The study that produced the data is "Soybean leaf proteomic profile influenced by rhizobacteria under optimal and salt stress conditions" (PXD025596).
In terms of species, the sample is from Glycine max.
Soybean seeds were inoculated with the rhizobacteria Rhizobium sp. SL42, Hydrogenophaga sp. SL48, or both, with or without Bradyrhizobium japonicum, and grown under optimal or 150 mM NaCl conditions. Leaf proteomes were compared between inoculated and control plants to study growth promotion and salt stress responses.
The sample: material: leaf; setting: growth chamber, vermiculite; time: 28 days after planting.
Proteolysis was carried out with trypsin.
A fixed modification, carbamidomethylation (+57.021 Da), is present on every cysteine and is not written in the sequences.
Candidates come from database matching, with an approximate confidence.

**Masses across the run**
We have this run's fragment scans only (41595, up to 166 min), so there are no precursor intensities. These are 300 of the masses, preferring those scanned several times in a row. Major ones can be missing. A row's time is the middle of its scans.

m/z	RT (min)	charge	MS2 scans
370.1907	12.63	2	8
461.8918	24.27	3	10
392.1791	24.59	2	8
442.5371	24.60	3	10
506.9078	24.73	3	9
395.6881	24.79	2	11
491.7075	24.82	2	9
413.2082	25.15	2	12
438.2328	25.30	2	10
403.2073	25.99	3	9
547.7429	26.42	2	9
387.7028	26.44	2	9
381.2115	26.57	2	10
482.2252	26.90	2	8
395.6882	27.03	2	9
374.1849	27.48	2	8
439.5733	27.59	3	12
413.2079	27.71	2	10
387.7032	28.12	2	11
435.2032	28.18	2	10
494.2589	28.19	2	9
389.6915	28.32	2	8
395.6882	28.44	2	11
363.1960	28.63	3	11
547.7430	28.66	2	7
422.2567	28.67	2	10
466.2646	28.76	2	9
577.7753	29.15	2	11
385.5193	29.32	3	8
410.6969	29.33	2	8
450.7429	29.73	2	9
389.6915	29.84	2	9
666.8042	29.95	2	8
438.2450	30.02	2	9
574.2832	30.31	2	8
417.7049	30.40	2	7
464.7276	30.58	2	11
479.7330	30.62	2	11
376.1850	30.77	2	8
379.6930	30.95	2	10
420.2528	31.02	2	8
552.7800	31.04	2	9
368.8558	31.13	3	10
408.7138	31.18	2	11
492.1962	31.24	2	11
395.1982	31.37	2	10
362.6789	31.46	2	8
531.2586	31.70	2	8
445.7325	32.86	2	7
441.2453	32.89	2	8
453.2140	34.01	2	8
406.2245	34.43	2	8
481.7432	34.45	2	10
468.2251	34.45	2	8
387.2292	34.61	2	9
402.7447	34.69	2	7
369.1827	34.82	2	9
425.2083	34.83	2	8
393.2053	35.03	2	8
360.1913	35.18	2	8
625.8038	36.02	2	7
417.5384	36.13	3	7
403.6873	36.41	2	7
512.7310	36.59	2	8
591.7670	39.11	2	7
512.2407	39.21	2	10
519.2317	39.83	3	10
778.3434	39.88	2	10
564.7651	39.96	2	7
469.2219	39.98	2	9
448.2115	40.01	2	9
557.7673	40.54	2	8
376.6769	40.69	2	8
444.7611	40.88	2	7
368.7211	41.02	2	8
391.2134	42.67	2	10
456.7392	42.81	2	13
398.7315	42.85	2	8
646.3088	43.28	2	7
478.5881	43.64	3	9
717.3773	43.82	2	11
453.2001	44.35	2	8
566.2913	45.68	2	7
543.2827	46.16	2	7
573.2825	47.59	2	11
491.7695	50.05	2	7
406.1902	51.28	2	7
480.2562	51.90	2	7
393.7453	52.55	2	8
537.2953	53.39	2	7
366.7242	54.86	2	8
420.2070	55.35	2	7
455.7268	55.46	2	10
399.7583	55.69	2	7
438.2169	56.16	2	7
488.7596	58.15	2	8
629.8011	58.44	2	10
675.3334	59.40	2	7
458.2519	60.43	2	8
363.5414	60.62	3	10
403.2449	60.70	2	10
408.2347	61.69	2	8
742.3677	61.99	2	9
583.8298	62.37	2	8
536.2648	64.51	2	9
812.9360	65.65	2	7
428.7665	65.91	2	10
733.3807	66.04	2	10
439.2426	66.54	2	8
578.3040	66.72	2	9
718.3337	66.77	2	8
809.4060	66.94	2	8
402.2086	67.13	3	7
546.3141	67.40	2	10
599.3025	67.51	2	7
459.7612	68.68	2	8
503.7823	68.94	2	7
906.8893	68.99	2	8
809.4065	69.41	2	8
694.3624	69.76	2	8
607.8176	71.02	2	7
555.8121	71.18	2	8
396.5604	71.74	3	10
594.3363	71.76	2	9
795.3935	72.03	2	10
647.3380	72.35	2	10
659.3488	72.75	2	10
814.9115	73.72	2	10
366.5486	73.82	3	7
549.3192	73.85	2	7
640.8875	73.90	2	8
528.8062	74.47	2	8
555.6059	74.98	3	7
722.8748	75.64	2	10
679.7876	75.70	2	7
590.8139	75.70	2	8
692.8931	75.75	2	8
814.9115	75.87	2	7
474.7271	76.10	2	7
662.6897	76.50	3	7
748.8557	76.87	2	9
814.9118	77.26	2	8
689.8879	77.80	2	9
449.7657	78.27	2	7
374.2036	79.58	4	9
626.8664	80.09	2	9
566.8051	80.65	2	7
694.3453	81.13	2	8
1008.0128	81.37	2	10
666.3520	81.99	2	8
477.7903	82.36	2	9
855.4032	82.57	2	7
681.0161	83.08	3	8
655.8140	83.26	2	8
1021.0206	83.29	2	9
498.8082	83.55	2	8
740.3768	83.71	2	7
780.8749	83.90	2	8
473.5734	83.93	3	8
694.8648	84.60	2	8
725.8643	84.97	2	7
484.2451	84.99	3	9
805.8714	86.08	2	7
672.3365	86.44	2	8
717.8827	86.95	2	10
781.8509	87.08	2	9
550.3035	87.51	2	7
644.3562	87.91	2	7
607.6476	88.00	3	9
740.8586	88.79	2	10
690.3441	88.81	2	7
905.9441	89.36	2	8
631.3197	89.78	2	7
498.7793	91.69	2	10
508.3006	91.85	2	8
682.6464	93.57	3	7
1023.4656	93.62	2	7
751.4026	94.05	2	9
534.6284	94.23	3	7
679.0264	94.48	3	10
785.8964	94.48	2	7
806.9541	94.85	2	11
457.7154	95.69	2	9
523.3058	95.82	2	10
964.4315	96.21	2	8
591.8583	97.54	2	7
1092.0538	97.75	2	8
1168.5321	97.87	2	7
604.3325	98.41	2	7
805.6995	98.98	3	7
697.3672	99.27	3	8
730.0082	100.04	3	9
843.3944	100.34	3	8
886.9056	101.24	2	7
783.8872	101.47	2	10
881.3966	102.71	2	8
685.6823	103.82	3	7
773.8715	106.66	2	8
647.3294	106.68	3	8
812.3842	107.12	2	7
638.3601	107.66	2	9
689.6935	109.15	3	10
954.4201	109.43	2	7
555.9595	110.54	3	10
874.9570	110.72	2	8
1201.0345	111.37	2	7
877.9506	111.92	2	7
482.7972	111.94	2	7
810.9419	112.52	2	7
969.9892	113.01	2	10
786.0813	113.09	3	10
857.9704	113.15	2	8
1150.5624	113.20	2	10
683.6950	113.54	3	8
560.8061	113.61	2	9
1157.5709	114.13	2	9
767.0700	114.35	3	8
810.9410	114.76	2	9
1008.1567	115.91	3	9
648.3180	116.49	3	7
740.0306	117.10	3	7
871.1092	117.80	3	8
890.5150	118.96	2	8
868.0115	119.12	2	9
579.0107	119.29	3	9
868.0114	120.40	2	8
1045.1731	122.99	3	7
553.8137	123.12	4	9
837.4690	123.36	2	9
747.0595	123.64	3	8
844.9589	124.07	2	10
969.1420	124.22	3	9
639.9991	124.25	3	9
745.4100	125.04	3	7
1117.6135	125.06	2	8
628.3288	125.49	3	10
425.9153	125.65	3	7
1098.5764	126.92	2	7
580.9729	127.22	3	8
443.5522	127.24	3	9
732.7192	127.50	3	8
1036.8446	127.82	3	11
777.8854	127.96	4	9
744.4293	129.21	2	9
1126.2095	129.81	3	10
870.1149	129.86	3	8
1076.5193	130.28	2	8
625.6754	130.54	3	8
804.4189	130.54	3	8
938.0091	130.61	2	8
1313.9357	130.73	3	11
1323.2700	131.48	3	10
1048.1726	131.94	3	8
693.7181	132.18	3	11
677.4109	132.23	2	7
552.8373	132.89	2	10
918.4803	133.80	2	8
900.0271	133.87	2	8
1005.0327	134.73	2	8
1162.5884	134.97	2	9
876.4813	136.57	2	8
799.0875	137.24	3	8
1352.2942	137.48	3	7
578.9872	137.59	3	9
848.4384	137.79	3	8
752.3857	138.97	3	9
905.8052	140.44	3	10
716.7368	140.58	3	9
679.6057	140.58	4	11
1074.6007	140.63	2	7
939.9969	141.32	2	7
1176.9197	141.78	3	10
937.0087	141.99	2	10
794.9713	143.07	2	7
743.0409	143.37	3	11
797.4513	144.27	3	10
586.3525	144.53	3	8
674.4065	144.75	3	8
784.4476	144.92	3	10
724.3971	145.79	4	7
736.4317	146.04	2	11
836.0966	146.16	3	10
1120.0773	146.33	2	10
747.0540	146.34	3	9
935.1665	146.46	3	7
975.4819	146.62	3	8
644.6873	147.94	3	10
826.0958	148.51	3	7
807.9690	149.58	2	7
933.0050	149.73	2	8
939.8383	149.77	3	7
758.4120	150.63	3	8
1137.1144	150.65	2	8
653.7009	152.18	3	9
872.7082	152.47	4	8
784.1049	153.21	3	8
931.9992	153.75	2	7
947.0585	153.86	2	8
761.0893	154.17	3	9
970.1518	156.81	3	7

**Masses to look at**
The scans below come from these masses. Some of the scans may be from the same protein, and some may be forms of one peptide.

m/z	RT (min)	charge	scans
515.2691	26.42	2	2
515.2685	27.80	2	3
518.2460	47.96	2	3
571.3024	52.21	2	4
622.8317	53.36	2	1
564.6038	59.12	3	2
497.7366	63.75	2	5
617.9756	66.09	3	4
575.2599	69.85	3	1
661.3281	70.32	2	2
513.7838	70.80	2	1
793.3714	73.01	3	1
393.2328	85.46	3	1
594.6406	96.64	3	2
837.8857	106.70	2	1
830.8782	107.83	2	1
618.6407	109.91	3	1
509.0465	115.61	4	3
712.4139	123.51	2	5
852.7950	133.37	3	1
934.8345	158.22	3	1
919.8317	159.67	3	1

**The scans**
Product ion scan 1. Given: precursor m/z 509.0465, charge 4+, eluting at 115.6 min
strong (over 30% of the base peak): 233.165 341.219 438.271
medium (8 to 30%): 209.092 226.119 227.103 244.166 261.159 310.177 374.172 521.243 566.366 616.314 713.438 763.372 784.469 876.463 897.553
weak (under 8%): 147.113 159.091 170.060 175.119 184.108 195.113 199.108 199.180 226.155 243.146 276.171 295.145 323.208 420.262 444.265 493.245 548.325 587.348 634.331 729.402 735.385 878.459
Marked peaks:
mz,ion
147.113,y1
195.113,PP internal
199.108,PE-CO internal
209.092,PE-H2O internal
226.155,y2-H2O
227.103,PE internal
233.165,a2
243.146,NK internal
244.166,y2
261.159,b2
276.171,FK internal
295.145,FF internal
323.208,y3-H2O
341.219,y3
374.172,PEF internal
420.262,y4-H2O
438.271,y4
521.243,PEFF internal
566.366,y5
713.438,y6
784.469,y7
876.463,b7
897.553,y8
Suggested sequence: FINKPEFFLLAFKPPPK
Assignment confidence: 0.99
Other candidates: none in contention
Source protein: NAD(P)H dehydrogenase (quinone) (C6SV92)

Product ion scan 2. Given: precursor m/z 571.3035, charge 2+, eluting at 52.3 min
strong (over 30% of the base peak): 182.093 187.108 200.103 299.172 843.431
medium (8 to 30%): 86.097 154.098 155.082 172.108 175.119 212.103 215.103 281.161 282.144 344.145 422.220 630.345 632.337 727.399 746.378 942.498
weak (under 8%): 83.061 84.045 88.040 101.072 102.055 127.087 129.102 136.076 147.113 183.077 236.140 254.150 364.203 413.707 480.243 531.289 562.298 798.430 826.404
Marked peaks:
mz,ion
84.045,Imm-E-H2O
86.097,Imm-L/I
101.072,a1
102.055,Imm-E
172.108,a2
175.119,y1
182.093,b2-H2O
183.077,b2-NH3
200.103,b2
212.103,PN internal
281.161,b3-H2O
282.144,b3-NH3
299.172,b3
413.707,y7-NH3^2
422.220,y7^2
531.289,y4
562.298,precursor-H2O^2
632.337,y5
746.378,y6
826.404,y7-NH3
843.431,y7
942.498,y8
Suggested sequence: QAVPNTNLER
Assignment confidence: 0.99
Other candidates: none in contention
Source protein: Large ribosomal subunit protein uL14c (rpl14, Q2PMP9)

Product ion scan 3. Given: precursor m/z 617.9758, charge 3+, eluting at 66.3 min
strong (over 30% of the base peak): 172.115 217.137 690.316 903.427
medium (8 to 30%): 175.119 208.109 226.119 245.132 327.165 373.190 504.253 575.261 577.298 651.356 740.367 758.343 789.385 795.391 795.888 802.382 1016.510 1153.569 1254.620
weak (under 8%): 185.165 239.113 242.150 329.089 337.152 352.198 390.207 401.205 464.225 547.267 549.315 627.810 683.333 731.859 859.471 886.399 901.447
Marked peaks:
mz,ion
175.119,y1
217.137,a2
226.119,QP internal
239.113,TH internal
242.150,IQ internal
245.132,b2
327.165,PQT internal
337.152,y7-NH3^2
352.198,THL internal
373.190,b3
390.207,y4
464.225,PQTH internal
504.253,y5
627.810,y12^2
683.333,y13-NH3^2
690.316,y7
731.859,b13^2
740.367,y14^2
789.385,y8
795.391,y15-H2O^2
795.888,y15-NH3^2
886.399,y9-NH3
903.427,y9
1016.510,y10
1153.569,y11
1254.620,y12
Suggested sequence: MIQPQTHLNVADNSGAR
Assignment confidence: 0.99
Other candidates: none in contention
Source protein: Large ribosomal subunit protein uL14c (rpl14, Q2PMP9)

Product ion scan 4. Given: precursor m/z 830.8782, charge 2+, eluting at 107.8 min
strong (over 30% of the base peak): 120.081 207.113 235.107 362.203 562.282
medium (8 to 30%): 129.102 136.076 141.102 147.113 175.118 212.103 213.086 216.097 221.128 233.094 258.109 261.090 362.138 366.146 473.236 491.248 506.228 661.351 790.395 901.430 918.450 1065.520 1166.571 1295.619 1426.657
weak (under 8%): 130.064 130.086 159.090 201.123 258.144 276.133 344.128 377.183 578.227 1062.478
Marked peaks:
mz,ion
120.081,Imm-F
129.102,y1-H2O
130.086,y1-NH3
147.113,y1
207.113,a2
216.097,SQ internal
233.094,ME-CO internal
235.107,b2
258.109,QE internal
258.144,y2-NH3
261.090,ME internal
276.133,FQ internal
344.128,MET-H2O internal
362.138,MET internal
362.203,y3
366.146,b3
377.183,TFQ internal
473.236,y4-H2O
491.248,y4
506.228,ETFQ internal
562.282,y5
578.227,b5-H2O
661.351,y6
790.395,y7
901.430,y8-NH3
918.450,y8
1065.520,y9
1166.571,y10
1295.619,y11
1426.657,y12
Suggested sequence: SFMETFQEVAESQK
Assignment confidence: 0.99
Other candidates: none in contention
Source protein: a variant or close relative of RanBD1 domain-containing protein (LOC100798469, I1LDC1)

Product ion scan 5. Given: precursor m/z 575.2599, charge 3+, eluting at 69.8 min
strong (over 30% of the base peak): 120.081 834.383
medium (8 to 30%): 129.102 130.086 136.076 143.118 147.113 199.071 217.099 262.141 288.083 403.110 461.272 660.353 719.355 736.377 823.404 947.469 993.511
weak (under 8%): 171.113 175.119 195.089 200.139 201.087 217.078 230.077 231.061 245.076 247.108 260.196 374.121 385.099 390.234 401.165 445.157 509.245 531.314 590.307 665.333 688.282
Marked peaks:
mz,ion
120.081,Imm-F
129.102,y1-H2O
130.086,y1-NH3
147.113,y1
200.139,AK internal
201.087,EA internal
230.077,ND internal
231.061,DD internal
245.076,DE internal
262.141,y2
288.083,DDG internal
374.121,DEE internal
390.234,y3
401.165,DGDL internal
403.110,DDGD internal
445.157,DEEA internal
461.272,y4
719.355,y6
834.383,y7
947.469,y8
Suggested sequence: FNDDGDLIDEEAKDK
Assignment confidence: 0.99
Other candidates: none in contention
Source protein: NAD(P)H dehydrogenase (quinone) (C6SV92)

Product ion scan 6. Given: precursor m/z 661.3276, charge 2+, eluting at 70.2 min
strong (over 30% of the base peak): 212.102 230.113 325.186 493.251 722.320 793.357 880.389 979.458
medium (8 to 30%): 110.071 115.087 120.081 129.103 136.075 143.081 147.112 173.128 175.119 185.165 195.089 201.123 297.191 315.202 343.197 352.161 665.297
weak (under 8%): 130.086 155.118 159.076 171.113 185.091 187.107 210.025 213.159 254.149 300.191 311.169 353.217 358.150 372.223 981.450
Marked peaks:
mz,ion
115.087,a2
120.081,Imm-F
143.081,b2
159.076,AS internal
173.128,SI-CO internal
175.119,y1
185.165,IV-CO internal
187.107,VS internal
201.123,SI internal
212.102,b3-H2O
213.159,IV internal
230.113,b3
300.191,SIV internal
315.202,a4
325.186,b4-H2O
343.197,b4
493.251,y5
665.297,y7
722.320,y8
793.357,y9
880.389,y10
979.458,y11
Suggested sequence: AASIVSAGGDFGGGR
Assignment confidence: 0.99
Other candidates: none in contention
Source protein: NAD(P)H dehydrogenase (quinone) (C6SV92)

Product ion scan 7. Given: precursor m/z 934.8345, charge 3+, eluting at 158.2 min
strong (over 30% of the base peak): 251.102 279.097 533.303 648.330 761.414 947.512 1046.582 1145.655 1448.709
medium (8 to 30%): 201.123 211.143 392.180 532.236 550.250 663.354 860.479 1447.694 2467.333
Marked peaks:
mz,ion
201.123,IS internal
211.143,PL internal
251.102,a2
279.097,b2
392.180,b3
532.236,b5-H2O
533.303,y5
550.250,b5
648.330,y6
761.414,y7
860.479,y8
947.512,y9
1046.582,y10
1145.655,y11
1447.694,b13
Suggested sequence: DYISAIANELKDNPLVVSVLDGSTLR
Assignment confidence: 0.90
Other candidates: none in contention
Source protein: EF-hand domain-containing protein (LOC100800787, I1NC93)

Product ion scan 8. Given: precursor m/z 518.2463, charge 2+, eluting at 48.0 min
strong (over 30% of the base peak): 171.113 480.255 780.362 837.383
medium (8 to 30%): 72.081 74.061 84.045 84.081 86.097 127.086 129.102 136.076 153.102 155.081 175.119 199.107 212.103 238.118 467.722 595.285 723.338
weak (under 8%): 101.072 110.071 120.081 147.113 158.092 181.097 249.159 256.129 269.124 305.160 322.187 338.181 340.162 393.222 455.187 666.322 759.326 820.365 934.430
Marked peaks:
mz,ion
74.061,a1
120.081,Imm-F
127.086,PG-CO internal
155.081,PG internal
158.092,y1-NH3
171.113,a2
175.119,y1
181.097,b2-H2O
199.107,b2
212.103,PGG internal
238.118,b3-H2O
256.129,b3
269.124,PGGG internal
305.160,y2-NH3
322.187,y2
340.162,PGGGA internal
393.222,y3
455.187,PGGGAD internal
467.722,y10^2
480.255,y4
595.285,y5
666.322,y6
723.338,y7
780.362,y8
820.365,y9-NH3
837.383,y9
934.430,y10
Suggested sequence: TPGGGADSAFR
Assignment confidence: 0.99
Other candidates: none in contention
Source protein: RRM domain-containing protein (LOC100797009, I1L4Z3)

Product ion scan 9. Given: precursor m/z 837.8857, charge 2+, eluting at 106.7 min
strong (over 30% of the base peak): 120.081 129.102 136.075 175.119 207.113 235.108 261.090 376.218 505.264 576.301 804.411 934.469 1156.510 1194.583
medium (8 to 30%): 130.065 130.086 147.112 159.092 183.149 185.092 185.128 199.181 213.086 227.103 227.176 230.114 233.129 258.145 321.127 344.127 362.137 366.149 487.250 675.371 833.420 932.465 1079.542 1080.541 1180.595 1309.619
Marked peaks:
mz,ion
120.081,Imm-F
129.102,y1-H2O
130.086,y1-NH3
147.112,y1
207.113,a2
230.114,TQ internal
235.108,b2
258.145,y2-NH3
261.090,ME internal
344.127,MET-H2O internal
362.137,MET internal
366.149,b3
376.218,y3
487.250,y4-H2O
505.264,y4
576.301,y5
675.371,y6
804.411,y7
932.465,y8
1079.542,y9
1080.541,y9+i
1180.595,y10
1309.619,y11
Suggested sequence: SFMETFQEVAETQK
Assignment confidence: 0.99
Other candidates: none in contention
Source protein: RanBD1 domain-containing protein (LOC100798469, I1LDC1)

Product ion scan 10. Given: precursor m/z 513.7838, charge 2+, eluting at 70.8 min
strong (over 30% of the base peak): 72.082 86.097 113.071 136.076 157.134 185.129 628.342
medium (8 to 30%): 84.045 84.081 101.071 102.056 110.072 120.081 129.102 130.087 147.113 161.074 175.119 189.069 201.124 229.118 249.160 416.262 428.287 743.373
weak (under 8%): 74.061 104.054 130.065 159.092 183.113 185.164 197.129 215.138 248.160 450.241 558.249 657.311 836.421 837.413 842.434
Marked peaks:
mz,ion
72.082,Imm-V
86.097,Imm-L/I
157.134,a2
175.119,y1
185.129,b2
416.262,y4
628.342,y6
743.373,y7
842.434,y8
Suggested sequence: ALVDPDGALR
Assignment confidence: 0.99
Other candidates: none in contention
Source protein: Zeta-carotene desaturase (LOC100816122, I1NIT4)

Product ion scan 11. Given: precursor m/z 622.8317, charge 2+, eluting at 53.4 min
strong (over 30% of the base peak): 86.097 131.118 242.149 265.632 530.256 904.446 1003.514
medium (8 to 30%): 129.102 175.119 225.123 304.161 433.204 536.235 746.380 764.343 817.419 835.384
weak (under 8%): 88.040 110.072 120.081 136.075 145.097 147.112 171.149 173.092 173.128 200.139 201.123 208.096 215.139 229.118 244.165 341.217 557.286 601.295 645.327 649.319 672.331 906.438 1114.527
Marked peaks:
mz,ion
86.097,Imm-L/I
145.097,AT-CO internal
173.092,AT internal
175.119,y1
201.123,VE-CO internal
225.123,b2-NH3
229.118,VE internal
242.149,b2
304.161,y2
341.217,b3
557.286,y10-H2O^2
645.327,y5
746.380,y6
817.419,y7
904.446,y8
1003.514,y9
Suggested sequence: IQVSATNQVER
Assignment confidence: 0.99
Other candidates: none in contention
Source protein: Inositol-1-monophosphatase (LOC100796770, I1KDC3)

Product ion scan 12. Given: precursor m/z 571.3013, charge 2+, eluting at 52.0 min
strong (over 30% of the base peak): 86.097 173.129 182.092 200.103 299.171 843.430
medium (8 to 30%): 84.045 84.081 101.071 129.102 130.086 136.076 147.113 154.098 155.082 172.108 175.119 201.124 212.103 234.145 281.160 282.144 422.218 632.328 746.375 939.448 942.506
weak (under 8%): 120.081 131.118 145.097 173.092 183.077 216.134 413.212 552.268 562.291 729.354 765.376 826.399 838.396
The same precursor as scan 2 and at about the same time. Shared peaks include that scan's b2, b3, y1, y5, y6, y7, y7^2 and y8.
Marked peaks:
mz,ion
84.045,Imm-E-H2O
86.097,Imm-L/I
101.071,a1
172.108,a2
175.119,y1
182.092,b2-H2O
183.077,b2-NH3
200.103,b2
212.103,PN internal
281.160,b3-H2O
282.144,b3-NH3
299.171,b3
413.212,y7-H2O^2
422.218,y7^2
562.291,precursor-H2O^2
632.328,y5
729.354,y6-NH3
746.375,y6
826.399,y7-NH3
843.430,y7
942.506,y8
Suggested sequence: QAVPNTNLER
Assignment confidence: 0.99
Other candidates: none in contention
Source protein: Large ribosomal subunit protein uL14c (rpl14, Q2PMP9)

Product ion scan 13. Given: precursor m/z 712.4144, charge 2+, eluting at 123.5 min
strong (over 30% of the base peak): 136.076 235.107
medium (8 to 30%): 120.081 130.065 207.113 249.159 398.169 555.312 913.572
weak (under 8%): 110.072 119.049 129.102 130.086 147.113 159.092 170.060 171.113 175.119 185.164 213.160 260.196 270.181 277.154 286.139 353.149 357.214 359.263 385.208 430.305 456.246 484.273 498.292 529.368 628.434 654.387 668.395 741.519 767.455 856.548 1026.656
Marked peaks:
mz,ion
129.102,y1-H2O
130.086,y1-NH3
136.076,Imm-Y
147.113,y1
171.113,IG internal
185.164,IV-CO internal
207.113,a2
213.160,IV internal
235.107,b2
249.159,YI-CO internal
260.196,y2
270.181,VVA internal
277.154,YI internal
286.139,IGD internal
359.263,y3
385.208,GDIV internal
398.169,b3
430.305,y4
529.368,y5
628.434,y6
741.519,y7
856.548,y8
913.572,y9
1026.656,y10
Suggested sequence: YAYIGDIVVAVIK
Assignment confidence: 0.99
Other candidates: none in contention
Source protein: Large ribosomal subunit protein uL14c (rpl14, Q2PMP9)

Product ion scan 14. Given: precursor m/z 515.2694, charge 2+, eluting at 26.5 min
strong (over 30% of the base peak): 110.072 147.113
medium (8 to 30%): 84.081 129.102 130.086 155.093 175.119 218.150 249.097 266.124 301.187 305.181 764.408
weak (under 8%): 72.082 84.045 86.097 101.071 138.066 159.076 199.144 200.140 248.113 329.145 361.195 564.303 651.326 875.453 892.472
Marked peaks:
mz,ion
84.045,Imm-Q-NH3
84.081,Imm-K-NH3
86.097,Imm-L/I
101.071,Imm-Q
110.072,Imm-H
129.102,y1-H2O
130.086,y1-NH3
147.113,y1
159.076,AS internal
200.140,y2-H2O
218.150,y2
248.113,b2-H2O
249.097,b2-NH3
266.124,b2
305.181,y3
361.195,b3-H2O
564.303,y6
651.326,y7
764.408,y8
875.453,y9-NH3
892.472,y9
Suggested sequence: HQLSSTASAK
Assignment confidence: 0.99
Other candidates: none in contention
Source protein: RRM domain-containing protein (LOC100797009, I1L4Z3)

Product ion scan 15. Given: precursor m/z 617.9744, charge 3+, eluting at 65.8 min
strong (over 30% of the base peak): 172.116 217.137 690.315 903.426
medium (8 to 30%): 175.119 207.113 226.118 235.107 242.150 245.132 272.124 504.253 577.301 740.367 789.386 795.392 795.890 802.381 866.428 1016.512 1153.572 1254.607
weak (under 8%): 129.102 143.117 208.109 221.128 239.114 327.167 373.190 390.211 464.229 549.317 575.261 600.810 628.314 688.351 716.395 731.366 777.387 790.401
Same precursor as scan 3 and at about the same time. The peaks in common include scan 3's y5, y7, y8, y9, y10, y11, y12 and y14^2.
Marked peaks:
mz,ion
175.119,y1
217.137,a2
226.118,QP internal
239.114,TH internal
242.150,IQ internal
245.132,b2
327.167,PQT internal
373.190,b3
390.211,y4
504.253,y5
690.315,y7
731.366,y14-H2O^2
740.367,y14^2
789.386,y8
795.392,y15-H2O^2
795.890,y15-NH3^2
903.426,y9
1016.512,y10
1153.572,y11
1254.607,y12
Suggested sequence: MIQPQTHLNVADNSGAR
Assignment confidence: 0.99
Other candidates: none in contention
Source protein: Large ribosomal subunit protein uL14c (rpl14, Q2PMP9)

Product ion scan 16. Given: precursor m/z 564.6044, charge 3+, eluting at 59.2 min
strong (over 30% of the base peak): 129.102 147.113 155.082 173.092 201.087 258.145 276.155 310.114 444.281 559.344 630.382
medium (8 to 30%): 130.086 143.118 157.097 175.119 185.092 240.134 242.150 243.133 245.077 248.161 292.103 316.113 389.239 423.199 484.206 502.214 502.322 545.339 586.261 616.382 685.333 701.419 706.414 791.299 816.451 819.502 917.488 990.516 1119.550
Marked peaks:
mz,ion
129.102,y1-H2O
130.086,y1-NH3
147.113,y1
173.092,a2
201.087,b2
242.150,AGL internal
243.133,IE internal
245.077,ED internal
258.145,y2-H2O
276.155,y2
316.113,b3
389.239,y3
502.214,EDEK internal
502.322,y4
559.344,y5
630.382,y6
701.419,y7
816.451,y8
990.516,y10
1119.550,y11
Suggested sequence: AEDEKESSDAAGLIEK
Assignment confidence: 0.99
Other candidates: none in contention
Source protein: RanBD1 domain-containing protein (LOC100798469, I1LDC1)

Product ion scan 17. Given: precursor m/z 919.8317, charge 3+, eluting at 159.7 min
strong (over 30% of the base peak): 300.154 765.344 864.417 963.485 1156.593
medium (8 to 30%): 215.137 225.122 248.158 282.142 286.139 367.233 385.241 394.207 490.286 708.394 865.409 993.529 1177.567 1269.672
Marked peaks:
mz,ion
215.137,a2
225.122,b2-H2O
248.158,y2
282.142,b3-H2O
286.139,DAV internal
300.154,b3
394.207,PPAQ internal
490.286,y4
708.394,y6
993.529,y9
1156.593,y10
1177.567,b12
1269.672,y11
Suggested sequence: ELGLPPAQADNAVVLLYDAVFAEITK
Assignment confidence: 0.90
Other candidates: none in contention
Source protein: EF-hand domain-containing protein (LOC100800787, I1NC93)

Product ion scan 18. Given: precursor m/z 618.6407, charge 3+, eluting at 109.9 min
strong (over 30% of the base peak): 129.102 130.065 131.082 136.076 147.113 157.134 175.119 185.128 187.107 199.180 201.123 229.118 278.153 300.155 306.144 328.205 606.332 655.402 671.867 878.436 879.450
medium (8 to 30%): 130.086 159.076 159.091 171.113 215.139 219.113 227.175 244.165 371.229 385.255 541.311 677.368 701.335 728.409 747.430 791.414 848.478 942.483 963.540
Marked peaks:
mz,ion
129.102,y1-H2O
130.086,y1-NH3
131.082,a2
147.113,y1
159.076,b2
278.153,y2
306.144,b3
606.332,y6
677.368,y7
791.414,y8
878.436,y9
Suggested sequence: SAFAAAEQTVSNAGSAIMK
Assignment confidence: 0.45
Other candidates: SAFAAAEQTVSNAGSALMK, probability 0.45
Source protein: RRM domain-containing protein (LOC100797009, I1L4Z3)

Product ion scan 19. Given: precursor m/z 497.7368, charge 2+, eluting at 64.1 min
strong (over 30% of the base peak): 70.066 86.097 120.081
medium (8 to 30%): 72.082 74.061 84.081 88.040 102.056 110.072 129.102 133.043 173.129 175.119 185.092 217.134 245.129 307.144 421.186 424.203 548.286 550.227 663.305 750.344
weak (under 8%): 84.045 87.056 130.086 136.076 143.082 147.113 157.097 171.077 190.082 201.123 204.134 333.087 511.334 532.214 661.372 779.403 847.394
Marked peaks:
mz,ion
70.066,Imm-P
84.045,Imm-E-H2O
84.081,Imm-K-NH3
86.097,Imm-L/I
87.056,Imm-N
102.056,Imm-E
120.081,Imm-F
129.102,y1-H2O
130.086,y1-NH3
133.043,Imm-C(cam)
147.113,y1
157.097,PS-CO internal
173.129,SI-CO internal
185.092,PS internal
201.123,SI internal
217.134,a2
245.129,b2
307.144,y2
421.186,y3
424.203,y7^2
532.214,y4-H2O
550.227,y4
663.305,y5
750.344,y6
847.394,y7
Suggested sequence: FPSIENCK
Assignment confidence: 0.99
Other candidates: none in contention
Source protein: RanBD1 domain-containing protein (LOC100798469, I1LDC1)

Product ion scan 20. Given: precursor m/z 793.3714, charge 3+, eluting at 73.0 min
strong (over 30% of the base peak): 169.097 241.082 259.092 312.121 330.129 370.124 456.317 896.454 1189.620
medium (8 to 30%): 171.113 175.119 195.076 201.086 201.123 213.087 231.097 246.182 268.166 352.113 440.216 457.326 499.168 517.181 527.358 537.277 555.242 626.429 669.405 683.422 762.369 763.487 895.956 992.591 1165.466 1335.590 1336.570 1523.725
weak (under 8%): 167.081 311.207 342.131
Marked peaks:
mz,ion
169.097,AP internal
171.113,AV internal
201.086,EA internal
231.097,a2
241.082,b2-H2O
246.182,y2
259.092,b2
268.166,PAV internal
312.121,EEA-H2O internal
330.129,EEA internal
370.124,b3-H2O
440.216,PAVGD internal
456.317,y4
499.168,b4-H2O
517.181,b4
527.358,y5
555.242,PAVGDD internal
626.429,y6
762.369,y15^2
763.487,y7
895.956,y18^2
896.454,y18^2+i
992.591,y10
1523.725,y15
Suggested sequence: EEEEAPAVGDDEDTGAHVAPIVK
Assignment confidence: 0.90
Other candidates: none in contention
Source protein: RanBD1 domain-containing protein (LOC100798469, I1LDC1)

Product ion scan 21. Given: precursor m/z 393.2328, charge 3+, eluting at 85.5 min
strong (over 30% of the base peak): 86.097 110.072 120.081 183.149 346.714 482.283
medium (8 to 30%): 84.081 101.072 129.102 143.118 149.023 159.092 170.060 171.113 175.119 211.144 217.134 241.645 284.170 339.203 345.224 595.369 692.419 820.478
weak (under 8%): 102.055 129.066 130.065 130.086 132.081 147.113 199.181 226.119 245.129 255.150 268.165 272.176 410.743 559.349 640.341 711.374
Marked peaks:
mz,ion
86.097,Imm-L/I
101.072,GA-CO internal
110.072,Imm-H
120.081,Imm-F
129.066,GA internal
143.118,IG-CO internal
171.113,IG internal
175.119,y1
183.149,PI-CO internal
211.144,PI internal
217.134,a2
226.119,GAP internal
241.645,y4^2
245.129,b2
268.165,PIG internal
339.203,PIGA internal
345.224,y3
346.714,y6^2
410.743,y8^2
482.283,y4
595.369,y5
692.419,y6
820.478,y8
Suggested sequence: FPIGAPIHGIR
Assignment confidence: 0.99
Other candidates: none in contention
Source protein: Zeta-carotene desaturase (LOC100816122, I1NIT4)

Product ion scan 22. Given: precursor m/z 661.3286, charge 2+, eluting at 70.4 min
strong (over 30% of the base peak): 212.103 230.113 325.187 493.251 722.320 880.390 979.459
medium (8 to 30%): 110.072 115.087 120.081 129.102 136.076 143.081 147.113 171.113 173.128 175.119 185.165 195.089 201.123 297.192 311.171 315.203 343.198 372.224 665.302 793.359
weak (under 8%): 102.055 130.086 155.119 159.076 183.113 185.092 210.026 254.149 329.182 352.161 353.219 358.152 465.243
The same precursor as scan 6 and at about the same time. Shared peaks include that scan's b4, y1, y5, y7, y8, y9, y10 and y11.
Marked peaks:
mz,ion
115.087,a2
120.081,Imm-F
143.081,b2
159.076,AS internal
173.128,SI-CO internal
175.119,y1
183.113,SI-H2O internal
201.123,SI internal
212.103,b3-H2O
230.113,b3
315.203,a4
325.187,b4-H2O
343.198,b4
493.251,y5
665.302,y7
722.320,y8
793.359,y9
880.390,y10
979.459,y11
Suggested sequence: AASIVSAGGDFGGGR
Assignment confidence: 0.99
Other candidates: none in contention
Source protein: NAD(P)H dehydrogenase (quinone) (C6SV92)

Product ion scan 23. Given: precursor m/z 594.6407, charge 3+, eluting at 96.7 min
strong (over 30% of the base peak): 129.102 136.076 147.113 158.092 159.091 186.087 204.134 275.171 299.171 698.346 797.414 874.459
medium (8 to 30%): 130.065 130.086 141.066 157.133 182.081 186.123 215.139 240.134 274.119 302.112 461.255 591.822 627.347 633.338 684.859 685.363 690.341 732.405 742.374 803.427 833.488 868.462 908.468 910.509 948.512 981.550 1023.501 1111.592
Marked peaks:
mz,ion
129.102,y1-H2O
130.086,y1-NH3
147.113,y1
158.092,a2
159.091,Imm-W
186.087,b2
186.123,y2-H2O
204.134,y2
274.119,DW-CO internal
275.171,y3
299.171,b3
302.112,DW internal
461.255,y4
591.822,y11^2
684.859,y12^2
685.363,y12^2+i
742.374,y13^2
868.462,y8
1111.592,y10
Suggested sequence: NAIDWASRPPNVWAGK
Assignment confidence: 0.99
Other candidates: none in contention
Source protein: NAD(P)H dehydrogenase (quinone) (C6SV92)

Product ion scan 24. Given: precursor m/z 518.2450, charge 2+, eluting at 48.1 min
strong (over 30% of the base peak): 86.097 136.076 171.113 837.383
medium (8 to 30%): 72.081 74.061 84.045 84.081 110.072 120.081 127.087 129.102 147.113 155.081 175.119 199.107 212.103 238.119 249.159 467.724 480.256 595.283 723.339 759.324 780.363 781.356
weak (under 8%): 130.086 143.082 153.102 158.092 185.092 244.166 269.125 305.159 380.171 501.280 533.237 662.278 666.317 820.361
The same precursor as scan 8 and at about the same time. Shared peaks include scan 8's y1, y4, y5, y6, y7, y8, y9 and y10^2.
Marked peaks:
mz,ion
74.061,a1
120.081,Imm-F
127.087,PG-CO internal
155.081,PG internal
158.092,y1-NH3
171.113,a2
175.119,y1
199.107,b2
212.103,PGG internal
238.119,b3-H2O
269.125,PGGG internal
305.159,y2-NH3
467.724,y10^2
480.256,y4
595.283,y5
666.317,y6
723.339,y7
780.363,y8
820.361,y9-NH3
837.383,y9
Suggested sequence: TPGGGADSAFR
Assignment confidence: 0.99
Other candidates: none in contention
Source protein: RRM domain-containing protein (LOC100797009, I1L4Z3)

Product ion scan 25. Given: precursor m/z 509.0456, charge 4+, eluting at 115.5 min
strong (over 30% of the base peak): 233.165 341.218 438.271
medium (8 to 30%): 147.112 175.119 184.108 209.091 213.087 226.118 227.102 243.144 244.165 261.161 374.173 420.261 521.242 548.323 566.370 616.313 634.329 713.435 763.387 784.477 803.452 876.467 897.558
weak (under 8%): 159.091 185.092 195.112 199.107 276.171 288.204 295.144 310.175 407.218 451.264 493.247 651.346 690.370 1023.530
Same precursor as scan 1 and at about the same time. Shared peaks include that scan's y1, y2, y3, y4, y5, y6, y7 and y8.
Marked peaks:
mz,ion
147.112,y1
195.112,PP internal
199.107,PE-CO internal
209.091,PE-H2O internal
227.102,PE internal
233.165,a2
243.144,b4-H2O^2
244.165,y2
261.161,b2
276.171,FK internal
295.144,FF internal
341.218,y3
374.173,PEF internal
420.261,y4-H2O
438.271,y4
521.242,PEFF internal
566.370,y5
713.435,y6
784.477,y7
876.467,b7
897.558,y8
1023.530,b8
Suggested sequence: FINKPEFFLLAFKPPPK
Assignment confidence: 0.99
Other candidates: none in contention
Source protein: NAD(P)H dehydrogenase (quinone) (C6SV92)

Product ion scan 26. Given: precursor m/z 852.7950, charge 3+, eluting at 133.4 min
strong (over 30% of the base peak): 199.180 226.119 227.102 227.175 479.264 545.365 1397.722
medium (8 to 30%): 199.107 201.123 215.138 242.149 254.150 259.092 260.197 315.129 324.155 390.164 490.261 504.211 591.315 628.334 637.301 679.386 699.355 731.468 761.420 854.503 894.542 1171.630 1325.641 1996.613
Marked peaks:
mz,ion
199.180,a2
227.175,b2
260.197,y2
315.129,QAD internal
390.164,PEY internal
504.211,PEYN internal
545.365,y5
628.334,b6
699.355,y12^2
731.468,y7
854.503,b8
894.542,y8
1171.630,y10
1397.722,y12
Suggested sequence: ILQADSILFASPEYNYSVTALLK
Assignment confidence: 0.90
Other candidates: none in contention
Source protein: NAD(P)H dehydrogenase (quinone) (C6SV92)

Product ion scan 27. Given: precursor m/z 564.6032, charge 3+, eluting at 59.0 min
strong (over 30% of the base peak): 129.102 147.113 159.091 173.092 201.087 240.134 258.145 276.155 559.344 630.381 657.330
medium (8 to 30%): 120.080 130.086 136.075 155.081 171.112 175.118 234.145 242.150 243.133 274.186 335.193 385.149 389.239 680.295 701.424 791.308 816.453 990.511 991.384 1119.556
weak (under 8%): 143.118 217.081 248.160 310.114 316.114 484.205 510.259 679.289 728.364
The same precursor as scan 16 and at about the same time. Shared peaks include that scan's y2, y3, y5, y6, y7, y8, y10 and y11.
Marked peaks:
mz,ion
129.102,y1-H2O
130.086,y1-NH3
143.118,GL-CO internal
147.113,y1
171.112,GL internal
173.092,a2
201.087,b2
217.081,ES internal
242.150,AGL internal
243.133,IE internal
258.145,y2-H2O
276.155,y2
316.114,b3
389.239,y3
559.344,y5
630.381,y6
701.424,y7
816.453,y8
990.511,y10
991.384,b9
1119.556,y11
Suggested sequence: AEDEKESSDAAGLIEK
Assignment confidence: 0.99
Other candidates: none in contention
Source protein: RanBD1 domain-containing protein (LOC100798469, I1LDC1)

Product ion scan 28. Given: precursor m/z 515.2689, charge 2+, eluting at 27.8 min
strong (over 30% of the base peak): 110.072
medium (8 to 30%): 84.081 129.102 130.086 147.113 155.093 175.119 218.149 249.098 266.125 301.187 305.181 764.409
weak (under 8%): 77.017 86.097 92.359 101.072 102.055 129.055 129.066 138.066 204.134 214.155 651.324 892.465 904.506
The same precursor as scan 14. Shared peaks include scan 14's b2, y1, y2, y3, y7, y8 and y9.
Marked peaks:
mz,ion
84.081,Imm-K-NH3
86.097,Imm-L/I
101.072,Imm-Q
110.072,Imm-H
129.102,y1-H2O
130.086,y1-NH3
147.113,y1
218.149,y2
249.098,b2-NH3
266.125,b2
305.181,y3
651.324,y7
764.409,y8
892.465,y9
Suggested sequence: HQLSSTASAK
Assignment confidence: 0.99
Other candidates: none in contention
Source protein: RRM domain-containing protein (LOC100797009, I1L4Z3)

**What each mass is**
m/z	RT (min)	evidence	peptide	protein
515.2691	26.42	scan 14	HQLSSTASAK	RRM domain-containing protein (I1L4Z3)
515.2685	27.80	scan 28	HQLSSTASAK	RRM domain-containing protein (I1L4Z3)
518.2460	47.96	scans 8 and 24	TPGGGADSAFR	RRM domain-containing protein (I1L4Z3)
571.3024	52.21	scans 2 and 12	QAVPNTNLER	rpl14
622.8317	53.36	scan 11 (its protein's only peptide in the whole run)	IQVSATNQVER	Inositol-1-monophosphatase (I1KDC3) (rests on one peptide)
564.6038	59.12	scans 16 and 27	AEDEKESSDAAGLIEK	RanBD1 domain-containing protein (I1LDC1)
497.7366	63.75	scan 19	FPSIENCK	RanBD1 domain-containing protein (I1LDC1)
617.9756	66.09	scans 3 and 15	MIQPQTHLNVADNSGAR	rpl14
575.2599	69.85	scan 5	FNDDGDLIDEEAKDK	NAD(P)H dehydrogenase (quinone) (C6SV92)
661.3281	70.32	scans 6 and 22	AASIVSAGGDFGGGR	NAD(P)H dehydrogenase (quinone) (C6SV92)
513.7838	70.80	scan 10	ALVDPDGALR	Zeta-carotene desaturase (I1NIT4)
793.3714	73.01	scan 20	EEEEAPAVGDDEDTGAHVAPIVK	RanBD1 domain-containing protein (I1LDC1)
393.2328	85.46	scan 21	FPIGAPIHGIR	Zeta-carotene desaturase (I1NIT4)
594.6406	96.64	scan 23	NAIDWASRPPNVWAGK	NAD(P)H dehydrogenase (quinone) (C6SV92)
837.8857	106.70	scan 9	SFMETFQEVAETQK	RanBD1 domain-containing protein (I1LDC1)
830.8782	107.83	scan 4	SFMETFQEVAESQK	a variant or close relative of RanBD1 domain-containing protein (I1LDC1)
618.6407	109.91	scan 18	SAFAAAEQTVSNAGSAIMK (I or L uncertain)	RRM domain-containing protein (I1L4Z3)
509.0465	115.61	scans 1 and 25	FINKPEFFLLAFKPPPK	NAD(P)H dehydrogenase (quinone) (C6SV92)
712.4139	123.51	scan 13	YAYIGDIVVAVIK	rpl14
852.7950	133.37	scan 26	ILQADSILFASPEYNYSVTALLK	NAD(P)H dehydrogenase (quinone) (C6SV92)
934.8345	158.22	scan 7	DYISAIANELKDNPLVVSVLDGSTLR	EF-hand domain-containing protein (I1NC93)
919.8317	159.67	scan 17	ELGLPPAQADNAVVLLYDAVFAEITK	EF-hand domain-containing protein (I1NC93)

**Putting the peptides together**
- Scans 1, 5, 6, 22, 23, 25 and 26: 5 peptides of NAD(P)H dehydrogenase (quinone) (C6SV92). These scans cover residues 72-125 and 141-172 of its 206 residues.
- Scans 2, 3, 12, 13 and 15: 3 peptides of Large ribosomal subunit protein uL14c (rpl14, Q2PMP9). These scans cover residues 1-17 and 32-54 of its 122 residues.
- Scans 4, 9, 16, 19, 20 and 27: 5 peptides of RanBD1 domain-containing protein (LOC100798469, I1LDC1) or of its close relatives.
- Scans 7 and 17: 2 peptides of EF-hand domain-containing protein (LOC100800787, I1NC93). These scans cover residues 85-110 and 264-289 of its 326 residues.
- Scans 8, 14, 18, 24 and 28: 3 peptides of RRM domain-containing protein (LOC100797009, I1L4Z3). These scans cover residues 95-105, 136-145 and 185-203 of its 280 residues.
- Scans 10 and 21: 2 peptides of Zeta-carotene desaturase (LOC100816122, I1NIT4). These scans cover residues 162-172 and 200-209 of its 570 residues.